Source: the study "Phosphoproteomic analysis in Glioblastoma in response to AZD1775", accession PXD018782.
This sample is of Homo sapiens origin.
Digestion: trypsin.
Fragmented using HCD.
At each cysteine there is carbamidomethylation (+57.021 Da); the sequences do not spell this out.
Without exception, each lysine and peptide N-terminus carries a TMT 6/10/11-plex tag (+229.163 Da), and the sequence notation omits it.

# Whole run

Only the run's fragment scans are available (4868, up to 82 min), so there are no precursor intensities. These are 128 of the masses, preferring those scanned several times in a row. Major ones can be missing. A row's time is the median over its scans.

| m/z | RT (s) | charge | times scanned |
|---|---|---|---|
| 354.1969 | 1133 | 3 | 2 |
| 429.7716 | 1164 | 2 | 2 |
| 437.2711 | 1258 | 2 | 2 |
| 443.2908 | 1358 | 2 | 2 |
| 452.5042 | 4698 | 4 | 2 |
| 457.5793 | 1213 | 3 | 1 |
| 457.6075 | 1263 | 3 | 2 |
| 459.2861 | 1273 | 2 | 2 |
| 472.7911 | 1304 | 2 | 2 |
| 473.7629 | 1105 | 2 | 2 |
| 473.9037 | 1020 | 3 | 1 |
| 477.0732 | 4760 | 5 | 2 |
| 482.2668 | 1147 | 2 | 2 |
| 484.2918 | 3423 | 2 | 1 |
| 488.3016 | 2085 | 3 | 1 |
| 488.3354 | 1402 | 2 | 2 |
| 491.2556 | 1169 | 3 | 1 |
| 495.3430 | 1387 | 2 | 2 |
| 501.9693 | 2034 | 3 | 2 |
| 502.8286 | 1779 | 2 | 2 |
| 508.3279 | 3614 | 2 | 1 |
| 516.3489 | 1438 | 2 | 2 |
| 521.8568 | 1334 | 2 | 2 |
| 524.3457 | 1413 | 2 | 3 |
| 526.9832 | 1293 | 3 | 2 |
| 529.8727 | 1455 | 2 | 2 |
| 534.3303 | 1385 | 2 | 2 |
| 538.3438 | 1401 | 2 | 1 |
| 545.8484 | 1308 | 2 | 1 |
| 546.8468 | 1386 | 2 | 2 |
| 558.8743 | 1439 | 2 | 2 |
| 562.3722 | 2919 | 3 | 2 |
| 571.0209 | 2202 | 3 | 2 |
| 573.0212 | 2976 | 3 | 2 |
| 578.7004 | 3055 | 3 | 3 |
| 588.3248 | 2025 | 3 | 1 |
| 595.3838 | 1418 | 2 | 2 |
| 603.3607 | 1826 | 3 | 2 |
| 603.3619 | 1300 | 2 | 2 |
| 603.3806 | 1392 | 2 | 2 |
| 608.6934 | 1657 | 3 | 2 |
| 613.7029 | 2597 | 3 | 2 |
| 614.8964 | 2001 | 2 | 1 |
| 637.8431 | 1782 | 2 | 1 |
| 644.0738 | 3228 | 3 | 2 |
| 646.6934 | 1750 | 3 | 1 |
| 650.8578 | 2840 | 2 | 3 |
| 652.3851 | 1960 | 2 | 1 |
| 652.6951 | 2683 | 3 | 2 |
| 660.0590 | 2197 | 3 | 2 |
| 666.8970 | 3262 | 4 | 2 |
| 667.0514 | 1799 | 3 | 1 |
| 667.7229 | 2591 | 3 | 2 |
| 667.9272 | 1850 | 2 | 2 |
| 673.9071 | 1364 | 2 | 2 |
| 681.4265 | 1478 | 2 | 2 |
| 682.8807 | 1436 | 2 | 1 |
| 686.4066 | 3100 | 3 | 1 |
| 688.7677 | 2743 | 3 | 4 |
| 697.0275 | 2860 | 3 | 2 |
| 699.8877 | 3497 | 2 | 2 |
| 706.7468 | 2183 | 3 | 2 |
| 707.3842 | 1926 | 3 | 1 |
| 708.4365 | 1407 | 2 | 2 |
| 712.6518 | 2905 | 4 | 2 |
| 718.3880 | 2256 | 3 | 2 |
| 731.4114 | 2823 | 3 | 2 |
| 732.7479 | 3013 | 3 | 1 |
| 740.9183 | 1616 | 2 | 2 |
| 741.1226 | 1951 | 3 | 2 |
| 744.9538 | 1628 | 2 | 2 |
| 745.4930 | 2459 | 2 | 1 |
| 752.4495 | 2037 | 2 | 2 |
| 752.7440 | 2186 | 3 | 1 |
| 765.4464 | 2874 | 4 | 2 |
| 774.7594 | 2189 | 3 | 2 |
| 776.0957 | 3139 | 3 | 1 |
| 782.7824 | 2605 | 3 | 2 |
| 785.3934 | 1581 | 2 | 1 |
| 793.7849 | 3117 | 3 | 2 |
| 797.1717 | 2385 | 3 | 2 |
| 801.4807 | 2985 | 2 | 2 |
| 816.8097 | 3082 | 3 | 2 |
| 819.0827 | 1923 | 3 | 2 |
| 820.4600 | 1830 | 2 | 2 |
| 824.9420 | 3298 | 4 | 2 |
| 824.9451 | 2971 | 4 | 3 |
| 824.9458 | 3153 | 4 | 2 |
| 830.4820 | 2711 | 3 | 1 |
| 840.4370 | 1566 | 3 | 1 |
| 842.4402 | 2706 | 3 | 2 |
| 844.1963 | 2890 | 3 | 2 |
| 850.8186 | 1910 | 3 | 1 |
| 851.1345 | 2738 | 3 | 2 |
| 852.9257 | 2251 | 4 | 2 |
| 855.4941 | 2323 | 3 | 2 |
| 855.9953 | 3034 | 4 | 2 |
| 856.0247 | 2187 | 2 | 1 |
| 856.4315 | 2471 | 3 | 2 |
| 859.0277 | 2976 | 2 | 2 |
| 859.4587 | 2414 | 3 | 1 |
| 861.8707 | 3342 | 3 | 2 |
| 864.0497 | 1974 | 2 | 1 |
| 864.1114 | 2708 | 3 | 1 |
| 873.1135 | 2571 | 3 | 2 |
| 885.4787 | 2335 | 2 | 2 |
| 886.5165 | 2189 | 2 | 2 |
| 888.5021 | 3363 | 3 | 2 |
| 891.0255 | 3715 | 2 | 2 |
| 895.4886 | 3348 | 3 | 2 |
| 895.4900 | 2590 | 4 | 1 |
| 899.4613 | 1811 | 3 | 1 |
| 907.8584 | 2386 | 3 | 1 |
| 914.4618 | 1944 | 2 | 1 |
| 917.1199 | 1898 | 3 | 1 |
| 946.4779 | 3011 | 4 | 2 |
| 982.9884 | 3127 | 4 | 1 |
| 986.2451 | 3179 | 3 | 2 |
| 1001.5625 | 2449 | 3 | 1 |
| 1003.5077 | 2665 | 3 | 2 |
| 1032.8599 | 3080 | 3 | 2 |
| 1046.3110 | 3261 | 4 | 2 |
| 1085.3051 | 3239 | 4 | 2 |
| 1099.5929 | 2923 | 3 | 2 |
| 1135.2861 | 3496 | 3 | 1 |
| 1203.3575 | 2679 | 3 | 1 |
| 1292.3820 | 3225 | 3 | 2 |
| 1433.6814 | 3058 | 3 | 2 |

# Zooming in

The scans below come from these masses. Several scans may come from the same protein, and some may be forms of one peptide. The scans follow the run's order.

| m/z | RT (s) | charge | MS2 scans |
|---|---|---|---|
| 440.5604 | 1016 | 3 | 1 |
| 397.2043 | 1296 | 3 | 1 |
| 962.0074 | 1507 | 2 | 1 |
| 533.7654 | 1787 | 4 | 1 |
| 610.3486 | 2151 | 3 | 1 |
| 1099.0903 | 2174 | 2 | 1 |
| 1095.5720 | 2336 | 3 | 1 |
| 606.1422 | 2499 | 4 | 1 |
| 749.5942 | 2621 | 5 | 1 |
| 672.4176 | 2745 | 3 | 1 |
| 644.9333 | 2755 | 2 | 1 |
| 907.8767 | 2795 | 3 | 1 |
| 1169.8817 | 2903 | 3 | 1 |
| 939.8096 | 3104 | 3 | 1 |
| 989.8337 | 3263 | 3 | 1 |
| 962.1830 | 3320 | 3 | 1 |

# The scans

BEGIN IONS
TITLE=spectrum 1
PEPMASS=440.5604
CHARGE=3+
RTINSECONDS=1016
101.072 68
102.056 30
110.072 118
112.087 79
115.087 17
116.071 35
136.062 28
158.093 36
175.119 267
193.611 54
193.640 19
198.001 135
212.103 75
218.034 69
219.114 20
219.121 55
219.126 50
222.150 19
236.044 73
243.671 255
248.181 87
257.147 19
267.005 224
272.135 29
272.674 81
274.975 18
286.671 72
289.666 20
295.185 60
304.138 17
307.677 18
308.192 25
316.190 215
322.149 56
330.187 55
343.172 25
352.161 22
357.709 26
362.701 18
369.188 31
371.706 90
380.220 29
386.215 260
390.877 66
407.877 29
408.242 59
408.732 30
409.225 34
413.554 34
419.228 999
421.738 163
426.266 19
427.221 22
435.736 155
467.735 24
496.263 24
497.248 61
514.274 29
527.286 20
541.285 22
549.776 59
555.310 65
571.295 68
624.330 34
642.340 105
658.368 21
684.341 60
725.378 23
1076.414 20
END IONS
Assignments:
  101.07 imm(Q)
  102.06 imm(E)
  112.09 imm(R-NH3)
  158.09 y1-NH3
  175.12 y1
  193.61 y3++
  193.64 b1++
  222.15 b2++
  272.14 y2-NH3
  286.67 b3++
  330.19 b4++
  369.19 y3-NH3
  386.22 y3
  419.23 p-CH4SO+++
  426.27 b2-NH3
  467.74 b6++
  496.26 y4-H2O
  497.25 y4-NH3
  514.27 y4
  555.31 b3-NH3
  642.34 b4-NH3
  684.34 y6-CH4SO
Leading candidate: RGESM[+15.9949]QPNR
Estimated confidence: 99%
Other contenders: -
Source protein: Eukaryotic translation initiation factor 3 subunit G (EIF3G, O75821)

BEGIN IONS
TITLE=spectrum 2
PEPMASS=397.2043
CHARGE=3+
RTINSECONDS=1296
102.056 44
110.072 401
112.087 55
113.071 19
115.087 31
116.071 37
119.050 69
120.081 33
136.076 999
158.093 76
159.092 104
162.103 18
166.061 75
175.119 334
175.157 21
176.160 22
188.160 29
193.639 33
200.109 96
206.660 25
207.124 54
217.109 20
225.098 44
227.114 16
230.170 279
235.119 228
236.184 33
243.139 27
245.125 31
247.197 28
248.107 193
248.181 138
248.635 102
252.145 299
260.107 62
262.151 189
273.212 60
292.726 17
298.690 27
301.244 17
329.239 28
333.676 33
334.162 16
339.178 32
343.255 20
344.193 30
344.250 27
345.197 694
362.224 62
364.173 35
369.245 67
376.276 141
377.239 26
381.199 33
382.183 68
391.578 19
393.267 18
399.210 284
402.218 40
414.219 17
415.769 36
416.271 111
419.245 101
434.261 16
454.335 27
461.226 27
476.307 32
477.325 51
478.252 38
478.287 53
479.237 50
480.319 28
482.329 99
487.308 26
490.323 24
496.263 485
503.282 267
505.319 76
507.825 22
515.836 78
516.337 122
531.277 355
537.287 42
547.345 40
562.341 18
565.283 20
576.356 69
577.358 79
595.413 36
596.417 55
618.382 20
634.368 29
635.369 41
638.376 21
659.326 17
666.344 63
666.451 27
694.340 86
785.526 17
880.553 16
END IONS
Assignments:
  110.07 imm(H)
  112.09 imm(R-NH3)
  136.08 imm(Y)
  158.09 y1-NH3
  159.09 imm(W)
  175.12 y1
  200.11 y3++
  207.12 PH-CO internal
  225.10 HS internal
  230.17 tag ion
  235.12 PH internal
  245.13 y2-NH3
  248.64 y4++
  262.15 y2
  345.20 b1
  381.20 y3-H2O
  382.18 y3-NH3
  399.21 y3
  478.25 y4-H2O
  479.24 y4-NH3
  496.26 y4
  503.28 a2
  531.28 b2
  659.33 y5
  666.34 a3
  694.34 b3
Leading candidate: DWYPHSR
Estimated confidence: 99%
Other contenders: -
Source protein: Heat shock protein beta-1 (HSPB1, P04792)

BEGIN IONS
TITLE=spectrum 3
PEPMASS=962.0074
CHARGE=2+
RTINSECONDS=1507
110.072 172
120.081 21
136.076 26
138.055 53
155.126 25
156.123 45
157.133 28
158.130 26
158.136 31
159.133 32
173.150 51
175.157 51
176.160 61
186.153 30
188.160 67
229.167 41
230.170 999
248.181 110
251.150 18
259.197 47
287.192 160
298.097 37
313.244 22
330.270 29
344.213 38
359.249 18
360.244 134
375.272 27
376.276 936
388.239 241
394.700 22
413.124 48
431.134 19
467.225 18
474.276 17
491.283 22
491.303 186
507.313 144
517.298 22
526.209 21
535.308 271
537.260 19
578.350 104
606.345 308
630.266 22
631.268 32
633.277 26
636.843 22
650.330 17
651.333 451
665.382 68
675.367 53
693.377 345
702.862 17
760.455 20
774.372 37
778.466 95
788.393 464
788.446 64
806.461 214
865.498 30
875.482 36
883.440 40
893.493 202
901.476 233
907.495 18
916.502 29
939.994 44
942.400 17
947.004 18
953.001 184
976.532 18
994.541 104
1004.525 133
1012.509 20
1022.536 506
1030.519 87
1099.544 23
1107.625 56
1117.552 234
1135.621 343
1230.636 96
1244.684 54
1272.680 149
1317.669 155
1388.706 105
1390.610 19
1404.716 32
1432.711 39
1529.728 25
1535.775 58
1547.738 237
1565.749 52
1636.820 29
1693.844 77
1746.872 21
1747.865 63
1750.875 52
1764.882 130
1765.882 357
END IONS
Assignments:
  110.07 imm(H)
  120.08 imm(F)
  230.17 tag ion
  251.15 LH internal
  298.10 HC internal
  359.25 y1-NH3
  376.28 y1
  413.12 HCD internal
  467.23 SELH internal
  474.28 y2-NH3
  491.30 y2
  526.21 LHCD internal
  578.35 a3
  606.35 b3
  636.84 b9++
  650.33 y9-H2O++
  651.33 y3
  665.38 a4
  675.37 b4-H2O
  693.38 b4
  774.37 b11++
  778.47 a5
  788.39 y4
  788.45 b5-H2O
  806.46 b5
  865.50 a6
  875.48 b6-H2O
  893.49 b6
  901.48 y5
  953.00 p-H2O++
  994.54 a7
  1004.53 b7-H2O
  1012.51 y6-H2O
  1022.54 b7
  1030.52 y6
  1099.54 y7-H2O
  1107.63 a8
  1117.55 y7
  1135.62 b8
  1230.64 y8
  1244.68 a9
  1272.68 b9
  1317.67 y9
  1404.72 a10
  1432.71 b10
  1529.73 b11-H2O
  1547.74 b11
Leading candidate: TFQSLSELHCDK
Estimated confidence: 40%
Other contenders: TFSQLSELHCDK 35%

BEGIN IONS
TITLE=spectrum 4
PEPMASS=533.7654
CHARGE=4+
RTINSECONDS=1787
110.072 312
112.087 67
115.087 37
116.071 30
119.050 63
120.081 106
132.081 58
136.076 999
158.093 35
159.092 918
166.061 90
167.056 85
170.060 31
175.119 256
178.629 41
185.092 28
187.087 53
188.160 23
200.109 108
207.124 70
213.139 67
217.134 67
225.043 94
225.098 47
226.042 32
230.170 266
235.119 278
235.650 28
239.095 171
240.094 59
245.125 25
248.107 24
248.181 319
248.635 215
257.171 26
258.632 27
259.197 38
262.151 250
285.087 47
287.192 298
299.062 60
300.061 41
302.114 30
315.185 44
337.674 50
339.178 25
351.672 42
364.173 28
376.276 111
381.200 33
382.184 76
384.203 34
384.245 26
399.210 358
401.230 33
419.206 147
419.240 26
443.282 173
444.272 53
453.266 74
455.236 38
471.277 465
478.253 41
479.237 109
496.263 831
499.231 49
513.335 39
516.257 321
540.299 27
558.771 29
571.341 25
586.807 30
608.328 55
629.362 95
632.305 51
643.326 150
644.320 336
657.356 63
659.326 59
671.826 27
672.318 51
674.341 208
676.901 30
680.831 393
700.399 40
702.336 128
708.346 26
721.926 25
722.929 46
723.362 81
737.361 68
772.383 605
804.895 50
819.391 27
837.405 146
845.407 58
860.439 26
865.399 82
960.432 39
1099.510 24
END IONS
Relative to scan 2, this peptide measures about 942.44 Da heavier. The peaks in common include that scan's y1, y2, y3, y3++, y4, y4++ and y5.
Assignments:
  110.07 imm(H)
  112.09 imm(R-NH3)
  120.08 imm(F)
  136.08 imm(Y)
  158.09 y1-NH3
  159.09 imm(W)
  175.12 y1
  185.09 PS internal
  200.11 y3++
  207.12 PH-CO internal
  225.10 HS internal
  230.17 tag ion
  235.12 PH internal
  245.13 y2-NH3
  248.64 y4++
  259.20 a1
  262.15 y2
  287.19 b1
  302.11 WD internal
  381.20 y3-H2O
  382.18 y3-NH3
  384.25 b2
  399.21 y3
  401.23 PFR internal
  419.21 FRD internal
  443.28 a3
  453.27 b3-H2O
  471.28 b3
  478.25 y4-H2O
  479.24 y4-NH3
  496.26 y4
  516.26 DPFR internal
  558.77 y8++
  586.81 b8++
  629.36 a4
  632.31 y9++
  644.32 b9++
  657.36 b4
  659.33 y5
  671.83 y10-H2O++
  672.32 y10-NH3++
  680.83 y10++
  702.34 PFRDW internal
  737.36 b10++
  772.38 b5
  845.41 y6
  865.40 PFRDWY internal
  960.43 y7
  1099.51 y8-NH3
Leading candidate: GPSWDPFRDWYPHSR
Estimated confidence: 99%
Other contenders: -
Source protein: Heat shock protein beta-1 (HSPB1, P04792)

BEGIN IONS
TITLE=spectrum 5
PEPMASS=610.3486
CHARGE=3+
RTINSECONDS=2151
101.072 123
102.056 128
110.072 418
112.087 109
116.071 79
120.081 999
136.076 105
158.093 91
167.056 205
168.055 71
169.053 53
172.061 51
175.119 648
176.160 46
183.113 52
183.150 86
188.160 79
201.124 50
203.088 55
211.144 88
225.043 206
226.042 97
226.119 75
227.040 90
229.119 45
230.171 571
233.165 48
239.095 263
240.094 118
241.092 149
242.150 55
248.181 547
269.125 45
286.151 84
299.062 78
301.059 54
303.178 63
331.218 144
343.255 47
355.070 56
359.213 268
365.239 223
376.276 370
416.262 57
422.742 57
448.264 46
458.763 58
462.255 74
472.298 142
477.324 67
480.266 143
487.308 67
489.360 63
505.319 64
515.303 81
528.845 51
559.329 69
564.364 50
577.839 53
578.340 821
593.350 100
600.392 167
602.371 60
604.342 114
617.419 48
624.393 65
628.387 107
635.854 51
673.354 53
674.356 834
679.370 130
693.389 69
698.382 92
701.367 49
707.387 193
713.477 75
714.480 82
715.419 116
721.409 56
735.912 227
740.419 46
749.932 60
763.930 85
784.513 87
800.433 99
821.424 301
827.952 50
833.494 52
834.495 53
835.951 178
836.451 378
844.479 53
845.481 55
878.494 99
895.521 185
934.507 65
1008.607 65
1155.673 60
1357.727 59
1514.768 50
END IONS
Assignments: nothing assigned
Leading candidate: unidentified

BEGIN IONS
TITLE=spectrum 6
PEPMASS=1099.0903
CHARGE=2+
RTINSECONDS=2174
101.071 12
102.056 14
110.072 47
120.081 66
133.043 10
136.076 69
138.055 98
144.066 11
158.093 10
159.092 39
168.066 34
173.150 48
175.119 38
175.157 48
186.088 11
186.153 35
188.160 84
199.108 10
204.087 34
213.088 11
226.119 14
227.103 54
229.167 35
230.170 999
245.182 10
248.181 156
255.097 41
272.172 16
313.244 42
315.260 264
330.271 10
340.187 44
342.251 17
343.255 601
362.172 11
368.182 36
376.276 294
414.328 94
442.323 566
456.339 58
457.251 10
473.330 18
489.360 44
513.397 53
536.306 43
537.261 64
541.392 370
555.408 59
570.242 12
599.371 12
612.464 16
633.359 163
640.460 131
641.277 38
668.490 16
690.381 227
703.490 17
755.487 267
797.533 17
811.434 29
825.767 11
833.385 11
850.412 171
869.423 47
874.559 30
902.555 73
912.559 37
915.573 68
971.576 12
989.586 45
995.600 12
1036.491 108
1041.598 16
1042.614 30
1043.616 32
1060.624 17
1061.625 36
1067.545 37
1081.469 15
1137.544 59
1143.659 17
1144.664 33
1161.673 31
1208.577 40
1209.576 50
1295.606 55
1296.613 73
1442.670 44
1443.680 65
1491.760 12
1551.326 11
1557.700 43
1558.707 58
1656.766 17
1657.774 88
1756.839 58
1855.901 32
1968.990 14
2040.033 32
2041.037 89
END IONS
Assignments:
  120.08 imm(F)
  133.04 imm(C(cam))
  159.09 imm(W)
  230.17 tag ion
  315.26 a1
  343.26 b1
  362.17 VDF internal
  376.28 y1
  414.33 a2
  442.32 b2
  513.40 a3
  536.31 y2
  541.39 b3
  612.46 a4
  633.36 y3
  640.46 b4
  690.38 y4
  755.49 b5
  833.39 y5-NH3
  850.41 y5
  869.42 y13-H2O++
  874.56 a6
  902.56 b6
  971.58 b7-H2O
  989.59 b7
  1036.49 y6
  1042.61 b8-H2O
  1043.62 b8-H2O iso1
  1060.62 b8
  1137.54 y7
  1143.66 b9-H2O
  1161.67 b9
  1208.58 y8
  1209.58 y8 iso1
  1295.61 y9
  1296.61 y9 iso1
  1442.67 y10
  1443.68 y10 iso1
  1557.70 y11
  1558.71 y11 iso1
  1656.77 y12
Leading candidate: LVVVDFSATWCGPCK
Estimated confidence: 99%
Other contenders: -
Source protein: Thioredoxin (TXN, P10599)

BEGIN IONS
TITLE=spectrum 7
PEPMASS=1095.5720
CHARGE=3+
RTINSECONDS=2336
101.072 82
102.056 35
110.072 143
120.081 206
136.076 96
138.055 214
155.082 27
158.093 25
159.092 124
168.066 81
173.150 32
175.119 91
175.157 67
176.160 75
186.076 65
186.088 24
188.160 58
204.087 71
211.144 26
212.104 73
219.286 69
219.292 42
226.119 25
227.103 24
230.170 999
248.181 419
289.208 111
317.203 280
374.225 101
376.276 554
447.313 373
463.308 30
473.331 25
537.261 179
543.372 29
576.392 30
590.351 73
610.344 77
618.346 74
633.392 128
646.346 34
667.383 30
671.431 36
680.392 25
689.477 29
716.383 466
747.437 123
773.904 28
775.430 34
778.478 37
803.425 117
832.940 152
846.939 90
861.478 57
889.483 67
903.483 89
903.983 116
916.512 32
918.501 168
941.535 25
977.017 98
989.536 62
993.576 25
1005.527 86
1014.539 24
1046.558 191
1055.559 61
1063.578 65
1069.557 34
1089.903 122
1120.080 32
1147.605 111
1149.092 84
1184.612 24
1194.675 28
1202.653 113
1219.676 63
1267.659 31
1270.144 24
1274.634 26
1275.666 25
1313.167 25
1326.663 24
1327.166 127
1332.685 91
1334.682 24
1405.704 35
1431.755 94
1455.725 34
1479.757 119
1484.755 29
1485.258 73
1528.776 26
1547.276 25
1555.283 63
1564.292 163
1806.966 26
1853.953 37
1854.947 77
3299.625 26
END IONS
Assignments:
  101.07 imm(Q)
  120.08 imm(F)
  155.08 GP internal
  158.09 GQ-CO internal
  159.09 imm(W)
  186.09 GQ internal
  230.17 tag ion
  289.21 a1
  317.20 b1
  374.23 b2
  376.28 y1
  447.31 y2
  590.35 a4
  610.34 b9++
  618.35 b4
  633.39 y3
  716.38 b11++
  747.44 y4
  775.43 a6
  803.43 b6
  846.94 b13++
  861.48 y5
  903.48 b14++
  903.98 b14++ iso1
  916.51 b7
  918.50 y6
  977.02 b15++
  989.54 y7
  1005.53 b16++
  1046.56 y8
  1063.58 b8
  1069.56 b17++
  1089.90 p-NH3+++
  1120.08 b18++
  1147.61 y9
  1202.65 b9-NH3
  1219.68 b9
  1275.67 y10
  1326.66 b23++
  1332.69 y11
  1431.76 b11
  1479.76 y12
  1484.76 y25++
  1485.26 y25++ iso1
  1528.78 b12-NH3
  1853.95 y15
  1854.95 y15 iso1
Leading candidate: SGPFGQLFRPDNFIFGQTGAGNNWAK
Estimated confidence: 99%
Other contenders: -
Source protein: Tubulin beta-6 chain (TUBB6, Q9BUF5)

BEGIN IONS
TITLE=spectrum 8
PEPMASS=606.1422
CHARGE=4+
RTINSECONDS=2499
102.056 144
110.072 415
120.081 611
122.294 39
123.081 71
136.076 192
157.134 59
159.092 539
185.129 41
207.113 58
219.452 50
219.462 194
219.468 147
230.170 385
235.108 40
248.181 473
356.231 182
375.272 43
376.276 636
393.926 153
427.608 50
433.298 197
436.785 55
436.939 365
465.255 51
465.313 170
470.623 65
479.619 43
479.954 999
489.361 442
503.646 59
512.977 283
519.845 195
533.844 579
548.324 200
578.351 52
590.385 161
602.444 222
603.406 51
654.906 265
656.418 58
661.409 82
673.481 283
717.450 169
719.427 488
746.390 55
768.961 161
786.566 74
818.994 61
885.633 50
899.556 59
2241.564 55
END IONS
Assignments:
  102.06 imm(E)
  110.07 imm(H)
  157.13 AL-CO internal
  185.13 AL internal
  230.17 tag ion
  356.23 b6+++
  376.28 y1
  393.93 b7+++
  436.94 b8+++
  465.31 b5++
  479.95 b9+++
  489.36 y2
  512.98 b10+++
  533.84 b6++
  590.39 b7++
  602.44 y3
  654.91 b8++
  673.48 y4
  719.43 b9++
  768.96 b10++
  786.57 y5
  885.63 y6
Leading candidate: KALTGHLEEVVLALLK
Estimated confidence: 99%
Other contenders: -
Source protein: Annexin A1 (ANXA1, P04083)

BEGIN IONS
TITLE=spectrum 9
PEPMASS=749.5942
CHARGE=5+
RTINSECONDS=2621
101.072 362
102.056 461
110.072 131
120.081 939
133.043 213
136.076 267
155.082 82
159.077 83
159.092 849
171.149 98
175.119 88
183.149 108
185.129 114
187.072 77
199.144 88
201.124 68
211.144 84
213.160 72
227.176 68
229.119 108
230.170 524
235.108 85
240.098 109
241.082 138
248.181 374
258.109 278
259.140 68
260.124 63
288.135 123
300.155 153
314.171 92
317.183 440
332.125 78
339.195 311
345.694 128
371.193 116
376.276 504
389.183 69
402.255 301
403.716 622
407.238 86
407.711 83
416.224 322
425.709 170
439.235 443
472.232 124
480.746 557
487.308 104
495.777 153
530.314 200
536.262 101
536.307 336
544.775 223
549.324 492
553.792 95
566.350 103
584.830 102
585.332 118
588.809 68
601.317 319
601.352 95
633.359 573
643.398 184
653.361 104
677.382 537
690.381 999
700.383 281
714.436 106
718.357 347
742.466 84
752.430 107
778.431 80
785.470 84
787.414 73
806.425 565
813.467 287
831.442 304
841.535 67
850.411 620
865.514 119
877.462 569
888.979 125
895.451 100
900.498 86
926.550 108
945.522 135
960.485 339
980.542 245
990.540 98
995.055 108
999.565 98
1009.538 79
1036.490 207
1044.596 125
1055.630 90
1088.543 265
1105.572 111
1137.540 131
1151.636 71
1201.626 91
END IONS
Against scan 6, this peptide measures about 1546.77 Da heavier. The peaks in common include scan 6's y1, y2, y3, y4, y5, y6 and y7.
Assignments:
  101.07 imm(Q)
  102.06 imm(E)
  120.08 imm(F)
  133.04 imm(C(cam))
  155.08 GP internal
  159.08 SA internal
  159.09 imm(W)
  171.15 VV-CO internal
  185.13 AL internal
  187.07 DA internal
  199.14 VV internal
  201.12 LD-CO internal
  213.16 LV internal
  229.12 LD internal
  230.17 tag ion
  235.11 FS internal
  240.10 QE-H2O internal
  258.11 QE internal
  260.12 SAT internal
  288.14 TW internal
  300.16 ALD internal
  314.17 EAL internal
  317.18 y3++
  345.69 y4++
  371.19 ALDA internal
  376.28 y1
  402.26 b2
  425.71 y5++
  530.31 GDK internal
  536.31 y2
  549.32 b3
  601.35 AGDK internal
  633.36 y3
  643.40 GDKL internal
  677.38 b4
  690.38 y4
  778.43 a5
  806.43 b5
  850.41 y5
  877.46 b6
  888.98 b13++
  945.52 b14++
  990.54 b7
  995.06 b15++
  1036.49 y6
  1044.60 b16++
  1088.54 b8-NH3
  1105.57 b8
  1137.54 y7
  1151.64 b18++
Leading candidate: TAFQEALDAAGDKLVVVDFSATWCGPCK
Estimated confidence: 99%
Other contenders: -
Source protein: Thioredoxin (TXN, P10599)

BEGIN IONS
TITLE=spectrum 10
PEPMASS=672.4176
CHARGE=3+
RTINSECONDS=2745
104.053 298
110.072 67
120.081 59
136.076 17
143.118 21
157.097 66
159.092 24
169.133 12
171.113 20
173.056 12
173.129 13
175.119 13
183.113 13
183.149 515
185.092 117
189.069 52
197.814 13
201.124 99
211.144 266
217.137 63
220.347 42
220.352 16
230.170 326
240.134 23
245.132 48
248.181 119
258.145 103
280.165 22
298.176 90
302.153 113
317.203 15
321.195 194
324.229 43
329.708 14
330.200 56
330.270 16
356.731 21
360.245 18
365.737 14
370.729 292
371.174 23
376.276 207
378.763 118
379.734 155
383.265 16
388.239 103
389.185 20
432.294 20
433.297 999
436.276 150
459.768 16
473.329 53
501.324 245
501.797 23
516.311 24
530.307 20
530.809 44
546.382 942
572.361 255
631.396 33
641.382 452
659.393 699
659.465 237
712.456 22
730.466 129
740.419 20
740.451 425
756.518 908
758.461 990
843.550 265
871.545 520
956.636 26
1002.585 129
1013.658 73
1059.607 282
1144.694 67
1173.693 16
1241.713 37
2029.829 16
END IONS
Assignments:
  104.05 imm(M)
  143.12 GL-CO internal
  157.10 SP-CO internal
  171.11 GL internal
  173.13 LS-CO internal
  183.11 LS-H2O internal
  183.15 PI-CO internal
  185.09 SP internal
  189.07 MG internal
  201.12 LS internal
  211.14 PI internal
  217.14 IM-CO internal
  230.17 tag ion
  240.13 ASV-H2O internal
  245.13 IM internal
  258.15 ASV internal
  280.17 LSP-H2O internal
  298.18 LSP internal
  302.15 IMG internal
  317.20 b1
  324.23 PIL internal
  360.25 a2
  376.28 y1
  378.76 y5++
  388.24 b2
  389.19 MGLS internal
  433.30 y2
  473.33 a3
  501.32 b3
  546.38 y3
  572.36 b4
  631.40 a5
  641.38 b5-H2O
  659.39 b5
  659.47 y4
  730.47 a6
  740.45 b6-H2O
  756.52 y5
  758.46 b6
  843.55 y6
  871.55 b7
  956.64 y7
  1002.59 b8
  1013.66 y8
  1059.61 b9
  1144.69 y9
  1241.71 b11-H2O
Leading candidate: SALASVIMGLSPILGK
Estimated confidence: 99%
Other contenders: -
Source protein: Serine/threonine-protein phosphatase 2A 65 kDa regulatory subunit A alpha isoform (PPP2R1A, P30153)

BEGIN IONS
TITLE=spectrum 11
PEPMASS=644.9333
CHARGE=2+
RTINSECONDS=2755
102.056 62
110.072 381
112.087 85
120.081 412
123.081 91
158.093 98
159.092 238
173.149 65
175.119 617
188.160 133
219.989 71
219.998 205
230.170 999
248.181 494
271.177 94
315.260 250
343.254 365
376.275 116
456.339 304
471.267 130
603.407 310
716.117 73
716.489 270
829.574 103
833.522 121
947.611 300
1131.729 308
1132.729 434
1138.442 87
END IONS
Assignments:
  112.09 imm(R-NH3)
  120.08 imm(F)
  158.09 y1-NH3
  175.12 y1
  230.17 tag ion
  271.18 y2-NH3
  315.26 a1
  343.25 b1
  456.34 b2
  603.41 b3
  716.49 b4
  829.57 b5
  833.52 y7
Leading candidate: LLFLLTALR
Estimated confidence: 99%
Other contenders: -
Source protein: Chaperone Ric-8A (RIC8A, Q9NPQ8)

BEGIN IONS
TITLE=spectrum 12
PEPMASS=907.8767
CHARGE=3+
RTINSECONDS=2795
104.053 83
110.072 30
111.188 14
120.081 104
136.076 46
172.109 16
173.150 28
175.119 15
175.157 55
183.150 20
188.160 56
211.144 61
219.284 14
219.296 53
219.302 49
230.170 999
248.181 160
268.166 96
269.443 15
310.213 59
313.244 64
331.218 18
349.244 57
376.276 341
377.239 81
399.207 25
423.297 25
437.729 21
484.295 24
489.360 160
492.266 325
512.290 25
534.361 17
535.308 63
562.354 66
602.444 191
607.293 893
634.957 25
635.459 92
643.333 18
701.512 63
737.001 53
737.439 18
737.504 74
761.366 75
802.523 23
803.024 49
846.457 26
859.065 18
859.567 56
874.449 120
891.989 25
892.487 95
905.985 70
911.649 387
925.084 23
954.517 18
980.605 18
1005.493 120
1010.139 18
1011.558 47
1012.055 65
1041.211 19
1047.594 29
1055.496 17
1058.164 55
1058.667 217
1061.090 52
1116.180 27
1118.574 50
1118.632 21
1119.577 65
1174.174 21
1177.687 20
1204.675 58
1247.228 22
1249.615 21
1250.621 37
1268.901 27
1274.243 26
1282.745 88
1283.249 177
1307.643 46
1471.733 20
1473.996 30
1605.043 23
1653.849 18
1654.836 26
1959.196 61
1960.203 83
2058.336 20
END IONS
Assignments:
  104.05 imm(M)
  120.08 imm(F)
  183.15 PL-CO internal
  211.14 PL internal
  230.17 tag ion
  268.17 PGL internal
  310.21 PLV internal
  349.24 a1
  376.28 y1
  377.24 b1
  399.21 PGLM internal
  423.30 PLVL internal
  489.36 y2
  492.27 b2
  512.29 PGLML internal
  562.35 GFK internal
  602.44 y3
  607.29 b3
  634.96 y7++
  643.33 PGLMLM internal
  701.51 y4
  737.00 y9++
  737.50 y9++ iso1
  761.37 b5
  802.52 y10++
  846.46 a6
  859.07 y11++
  874.45 b6
  905.99 b12++
  911.65 y6
  954.52 b13++
  1005.49 b7
  1058.16 y15++
  1118.57 b8
  1119.58 b8 iso1
  1249.62 b9
  1268.90 y7
Leading candidate: FDDPGLMLMGFKPLVLLK
Estimated confidence: 99%
Other contenders: -
Source protein: X-ray repair cross-complementing protein 6 (XRCC6, P12956)

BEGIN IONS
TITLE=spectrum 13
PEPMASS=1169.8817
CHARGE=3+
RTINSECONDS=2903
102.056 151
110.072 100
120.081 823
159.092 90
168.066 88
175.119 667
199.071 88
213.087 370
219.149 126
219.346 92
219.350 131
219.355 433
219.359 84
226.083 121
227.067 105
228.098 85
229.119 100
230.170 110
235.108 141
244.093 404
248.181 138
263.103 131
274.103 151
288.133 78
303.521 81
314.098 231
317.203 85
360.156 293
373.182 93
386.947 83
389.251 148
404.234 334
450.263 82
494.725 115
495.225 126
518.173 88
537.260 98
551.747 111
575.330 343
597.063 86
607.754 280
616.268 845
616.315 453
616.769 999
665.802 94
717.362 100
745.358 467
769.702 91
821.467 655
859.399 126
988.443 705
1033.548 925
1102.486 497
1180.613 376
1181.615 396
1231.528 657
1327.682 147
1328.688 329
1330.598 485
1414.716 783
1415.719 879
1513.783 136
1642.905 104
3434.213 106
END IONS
Assignments:
  102.06 imm(E)
  120.08 imm(F)
  159.09 imm(W)
  175.12 y1
  213.09 PD internal
  226.08 EN-H2O internal
  229.12 EV internal
  230.17 tag ion
  235.11 SF internal
  244.09 EN internal
  263.10 DF internal
  274.10 DSA internal
  288.13 WT internal
  317.20 b1
  360.16 FPD internal
  389.25 y3
  404.23 b2
  575.33 y4
  616.32 b4
  717.36 a5
  745.36 b5
  821.47 y6
  859.40 b6
  988.44 b7
  1033.55 y8
  1102.49 b8
  1180.61 y9
  1181.62 y9 iso1
  1231.53 b9
  1327.68 y10
  1330.60 b10
  1414.72 y11
  1415.72 y11 iso1
  1513.78 y12
Leading candidate: SSPDENENEVEDSADFVSFFPDFVWTLR
Estimated confidence: 99%
Other contenders: -
Source protein: Guanylate-binding protein 1 (GBP1, P32455)

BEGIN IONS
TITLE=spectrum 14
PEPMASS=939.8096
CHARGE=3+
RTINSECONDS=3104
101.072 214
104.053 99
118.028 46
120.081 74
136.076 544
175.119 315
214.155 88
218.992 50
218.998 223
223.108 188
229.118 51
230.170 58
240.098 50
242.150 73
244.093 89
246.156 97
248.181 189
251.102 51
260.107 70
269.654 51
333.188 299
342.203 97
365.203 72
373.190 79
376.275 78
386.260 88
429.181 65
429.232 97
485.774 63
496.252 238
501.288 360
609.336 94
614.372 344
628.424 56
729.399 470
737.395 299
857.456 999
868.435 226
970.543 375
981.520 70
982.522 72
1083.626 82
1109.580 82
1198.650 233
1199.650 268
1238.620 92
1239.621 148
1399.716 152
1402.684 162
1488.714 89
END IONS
Assignments:
  101.07 imm(Q)
  104.05 imm(M)
  136.08 imm(Y)
  175.12 y1
  214.16 QL-CO internal
  223.11 SY-CO internal
  229.12 DL internal
  230.17 tag ion
  242.15 QL internal
  244.09 DQ internal
  246.16 y2
  251.10 SY internal
  260.11 MQ internal
  333.19 y3
  342.20 LLD internal
  373.19 QLM internal
  386.26 b2
  496.25 y4
  501.29 b3
  609.34 y5
  614.37 b4
  729.40 b5
  737.40 y6
  857.46 b6
  868.44 y7
  970.54 b7
  981.52 y8
  982.52 y8 iso1
  1083.63 b8
  1109.58 y9
  1198.65 b9
  1199.65 b9 iso1
  1238.62 y10
  1488.71 y12
Leading candidate: GVDLDQLLDMSYEQLMQLYSAR
Estimated confidence: 99%
Other contenders: -
Source protein: Small ribosomal subunit protein uS19 (RPS15, P62841)

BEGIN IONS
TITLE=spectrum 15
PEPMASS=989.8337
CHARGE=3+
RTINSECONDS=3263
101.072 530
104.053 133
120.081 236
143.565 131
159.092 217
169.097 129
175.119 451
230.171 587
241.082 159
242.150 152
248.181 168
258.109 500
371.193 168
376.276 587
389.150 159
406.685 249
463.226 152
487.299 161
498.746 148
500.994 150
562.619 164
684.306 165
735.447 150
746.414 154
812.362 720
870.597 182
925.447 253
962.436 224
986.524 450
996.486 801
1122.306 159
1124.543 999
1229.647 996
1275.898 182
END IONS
Assignments:
  101.07 imm(Q)
  104.05 imm(M)
  175.12 y1
  230.17 tag ion
  242.15 QL internal
  258.11 QE internal
  371.19 IQE internal
  389.15 QEM internal
  487.30 y4
  684.31 b3
  812.36 b4
  925.45 b5
  986.52 y8
  996.49 b6
  1124.54 b7
  1229.65 y11
Leading candidate: YCMQLAQIQEMIGSVEEQLAQLR
Estimated confidence: 90%
Other contenders: -
Source protein: Keratin, type I cytoskeletal 14 (KRT14, P02533) (or a close relative)

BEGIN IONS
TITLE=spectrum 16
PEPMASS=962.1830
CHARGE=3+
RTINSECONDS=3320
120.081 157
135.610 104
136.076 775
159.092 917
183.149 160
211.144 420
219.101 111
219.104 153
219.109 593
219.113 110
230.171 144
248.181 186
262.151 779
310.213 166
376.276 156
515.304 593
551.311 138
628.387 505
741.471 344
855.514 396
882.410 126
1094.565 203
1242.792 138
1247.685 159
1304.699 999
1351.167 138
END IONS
Assignments:
  120.08 imm(F)
  136.08 imm(Y)
  159.09 imm(W)
  183.15 PI-CO internal
  211.14 PI internal
  230.17 tag ion
  262.15 y2
  310.21 PIV internal
  515.30 b3
  628.39 b4
  741.47 b5
  855.51 b6
  882.41 y7
  1094.57 y9
  1247.69 b9
  1304.70 y11
Leading candidate: AVDLLNYTQWFPIVIFFNPDSR
Estimated confidence: 90%
Other contenders: -
Source protein: Tight junction protein 2 (TJP2, Q9UDY2)

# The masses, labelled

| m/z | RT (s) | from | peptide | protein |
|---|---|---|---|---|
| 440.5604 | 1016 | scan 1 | RGESM[+15.9949]QPNR | EIF3G |
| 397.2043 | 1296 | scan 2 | DWYPHSR | HSPB1 |
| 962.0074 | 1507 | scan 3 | TFQSLSELHCDK (only a guess) | - |
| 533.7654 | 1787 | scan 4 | GPSWDPFRDWYPHSR | HSPB1 |
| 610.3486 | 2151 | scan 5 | unlabelled | - |
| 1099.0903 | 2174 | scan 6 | LVVVDFSATWCGPCK | TXN |
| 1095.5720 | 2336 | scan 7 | SGPFGQLFRPDNFIFGQTGAGNNWAK | TUBB6 |
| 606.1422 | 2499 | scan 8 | KALTGHLEEVVLALLK | ANXA1 |
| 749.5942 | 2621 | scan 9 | TAFQEALDAAGDKLVVVDFSATWCGPCK | TXN |
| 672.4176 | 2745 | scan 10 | SALASVIMGLSPILGK | PPP2R1A |
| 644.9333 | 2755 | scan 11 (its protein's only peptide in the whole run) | LLFLLTALR | RIC8A (rests on one peptide) |
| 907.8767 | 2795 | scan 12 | FDDPGLMLMGFKPLVLLK | XRCC6 |
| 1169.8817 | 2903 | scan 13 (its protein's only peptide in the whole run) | SSPDENENEVEDSADFVSFFPDFVWTLR | GBP1 (rests on one peptide) |
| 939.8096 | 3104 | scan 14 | GVDLDQLLDMSYEQLMQLYSAR | RPS15 |
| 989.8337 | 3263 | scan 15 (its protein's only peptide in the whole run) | YCMQLAQIQEMIGSVEEQLAQLR | KRT14 (or a close relative) (rests on one peptide) |
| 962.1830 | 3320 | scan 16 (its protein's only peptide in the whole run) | AVDLLNYTQWFPIVIFFNPDSR | TJP2 (rests on one peptide) |

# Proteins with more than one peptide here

- Scans 2 and 4: 2 peptides of Heat shock protein beta-1 (HSPB1, P04792). These scans cover residues 13-27 of its 205 residues.
- Scans 6 and 9: 2 peptides of Thioredoxin (TXN, P10599). These scans cover residues 9-36 of its 105 residues.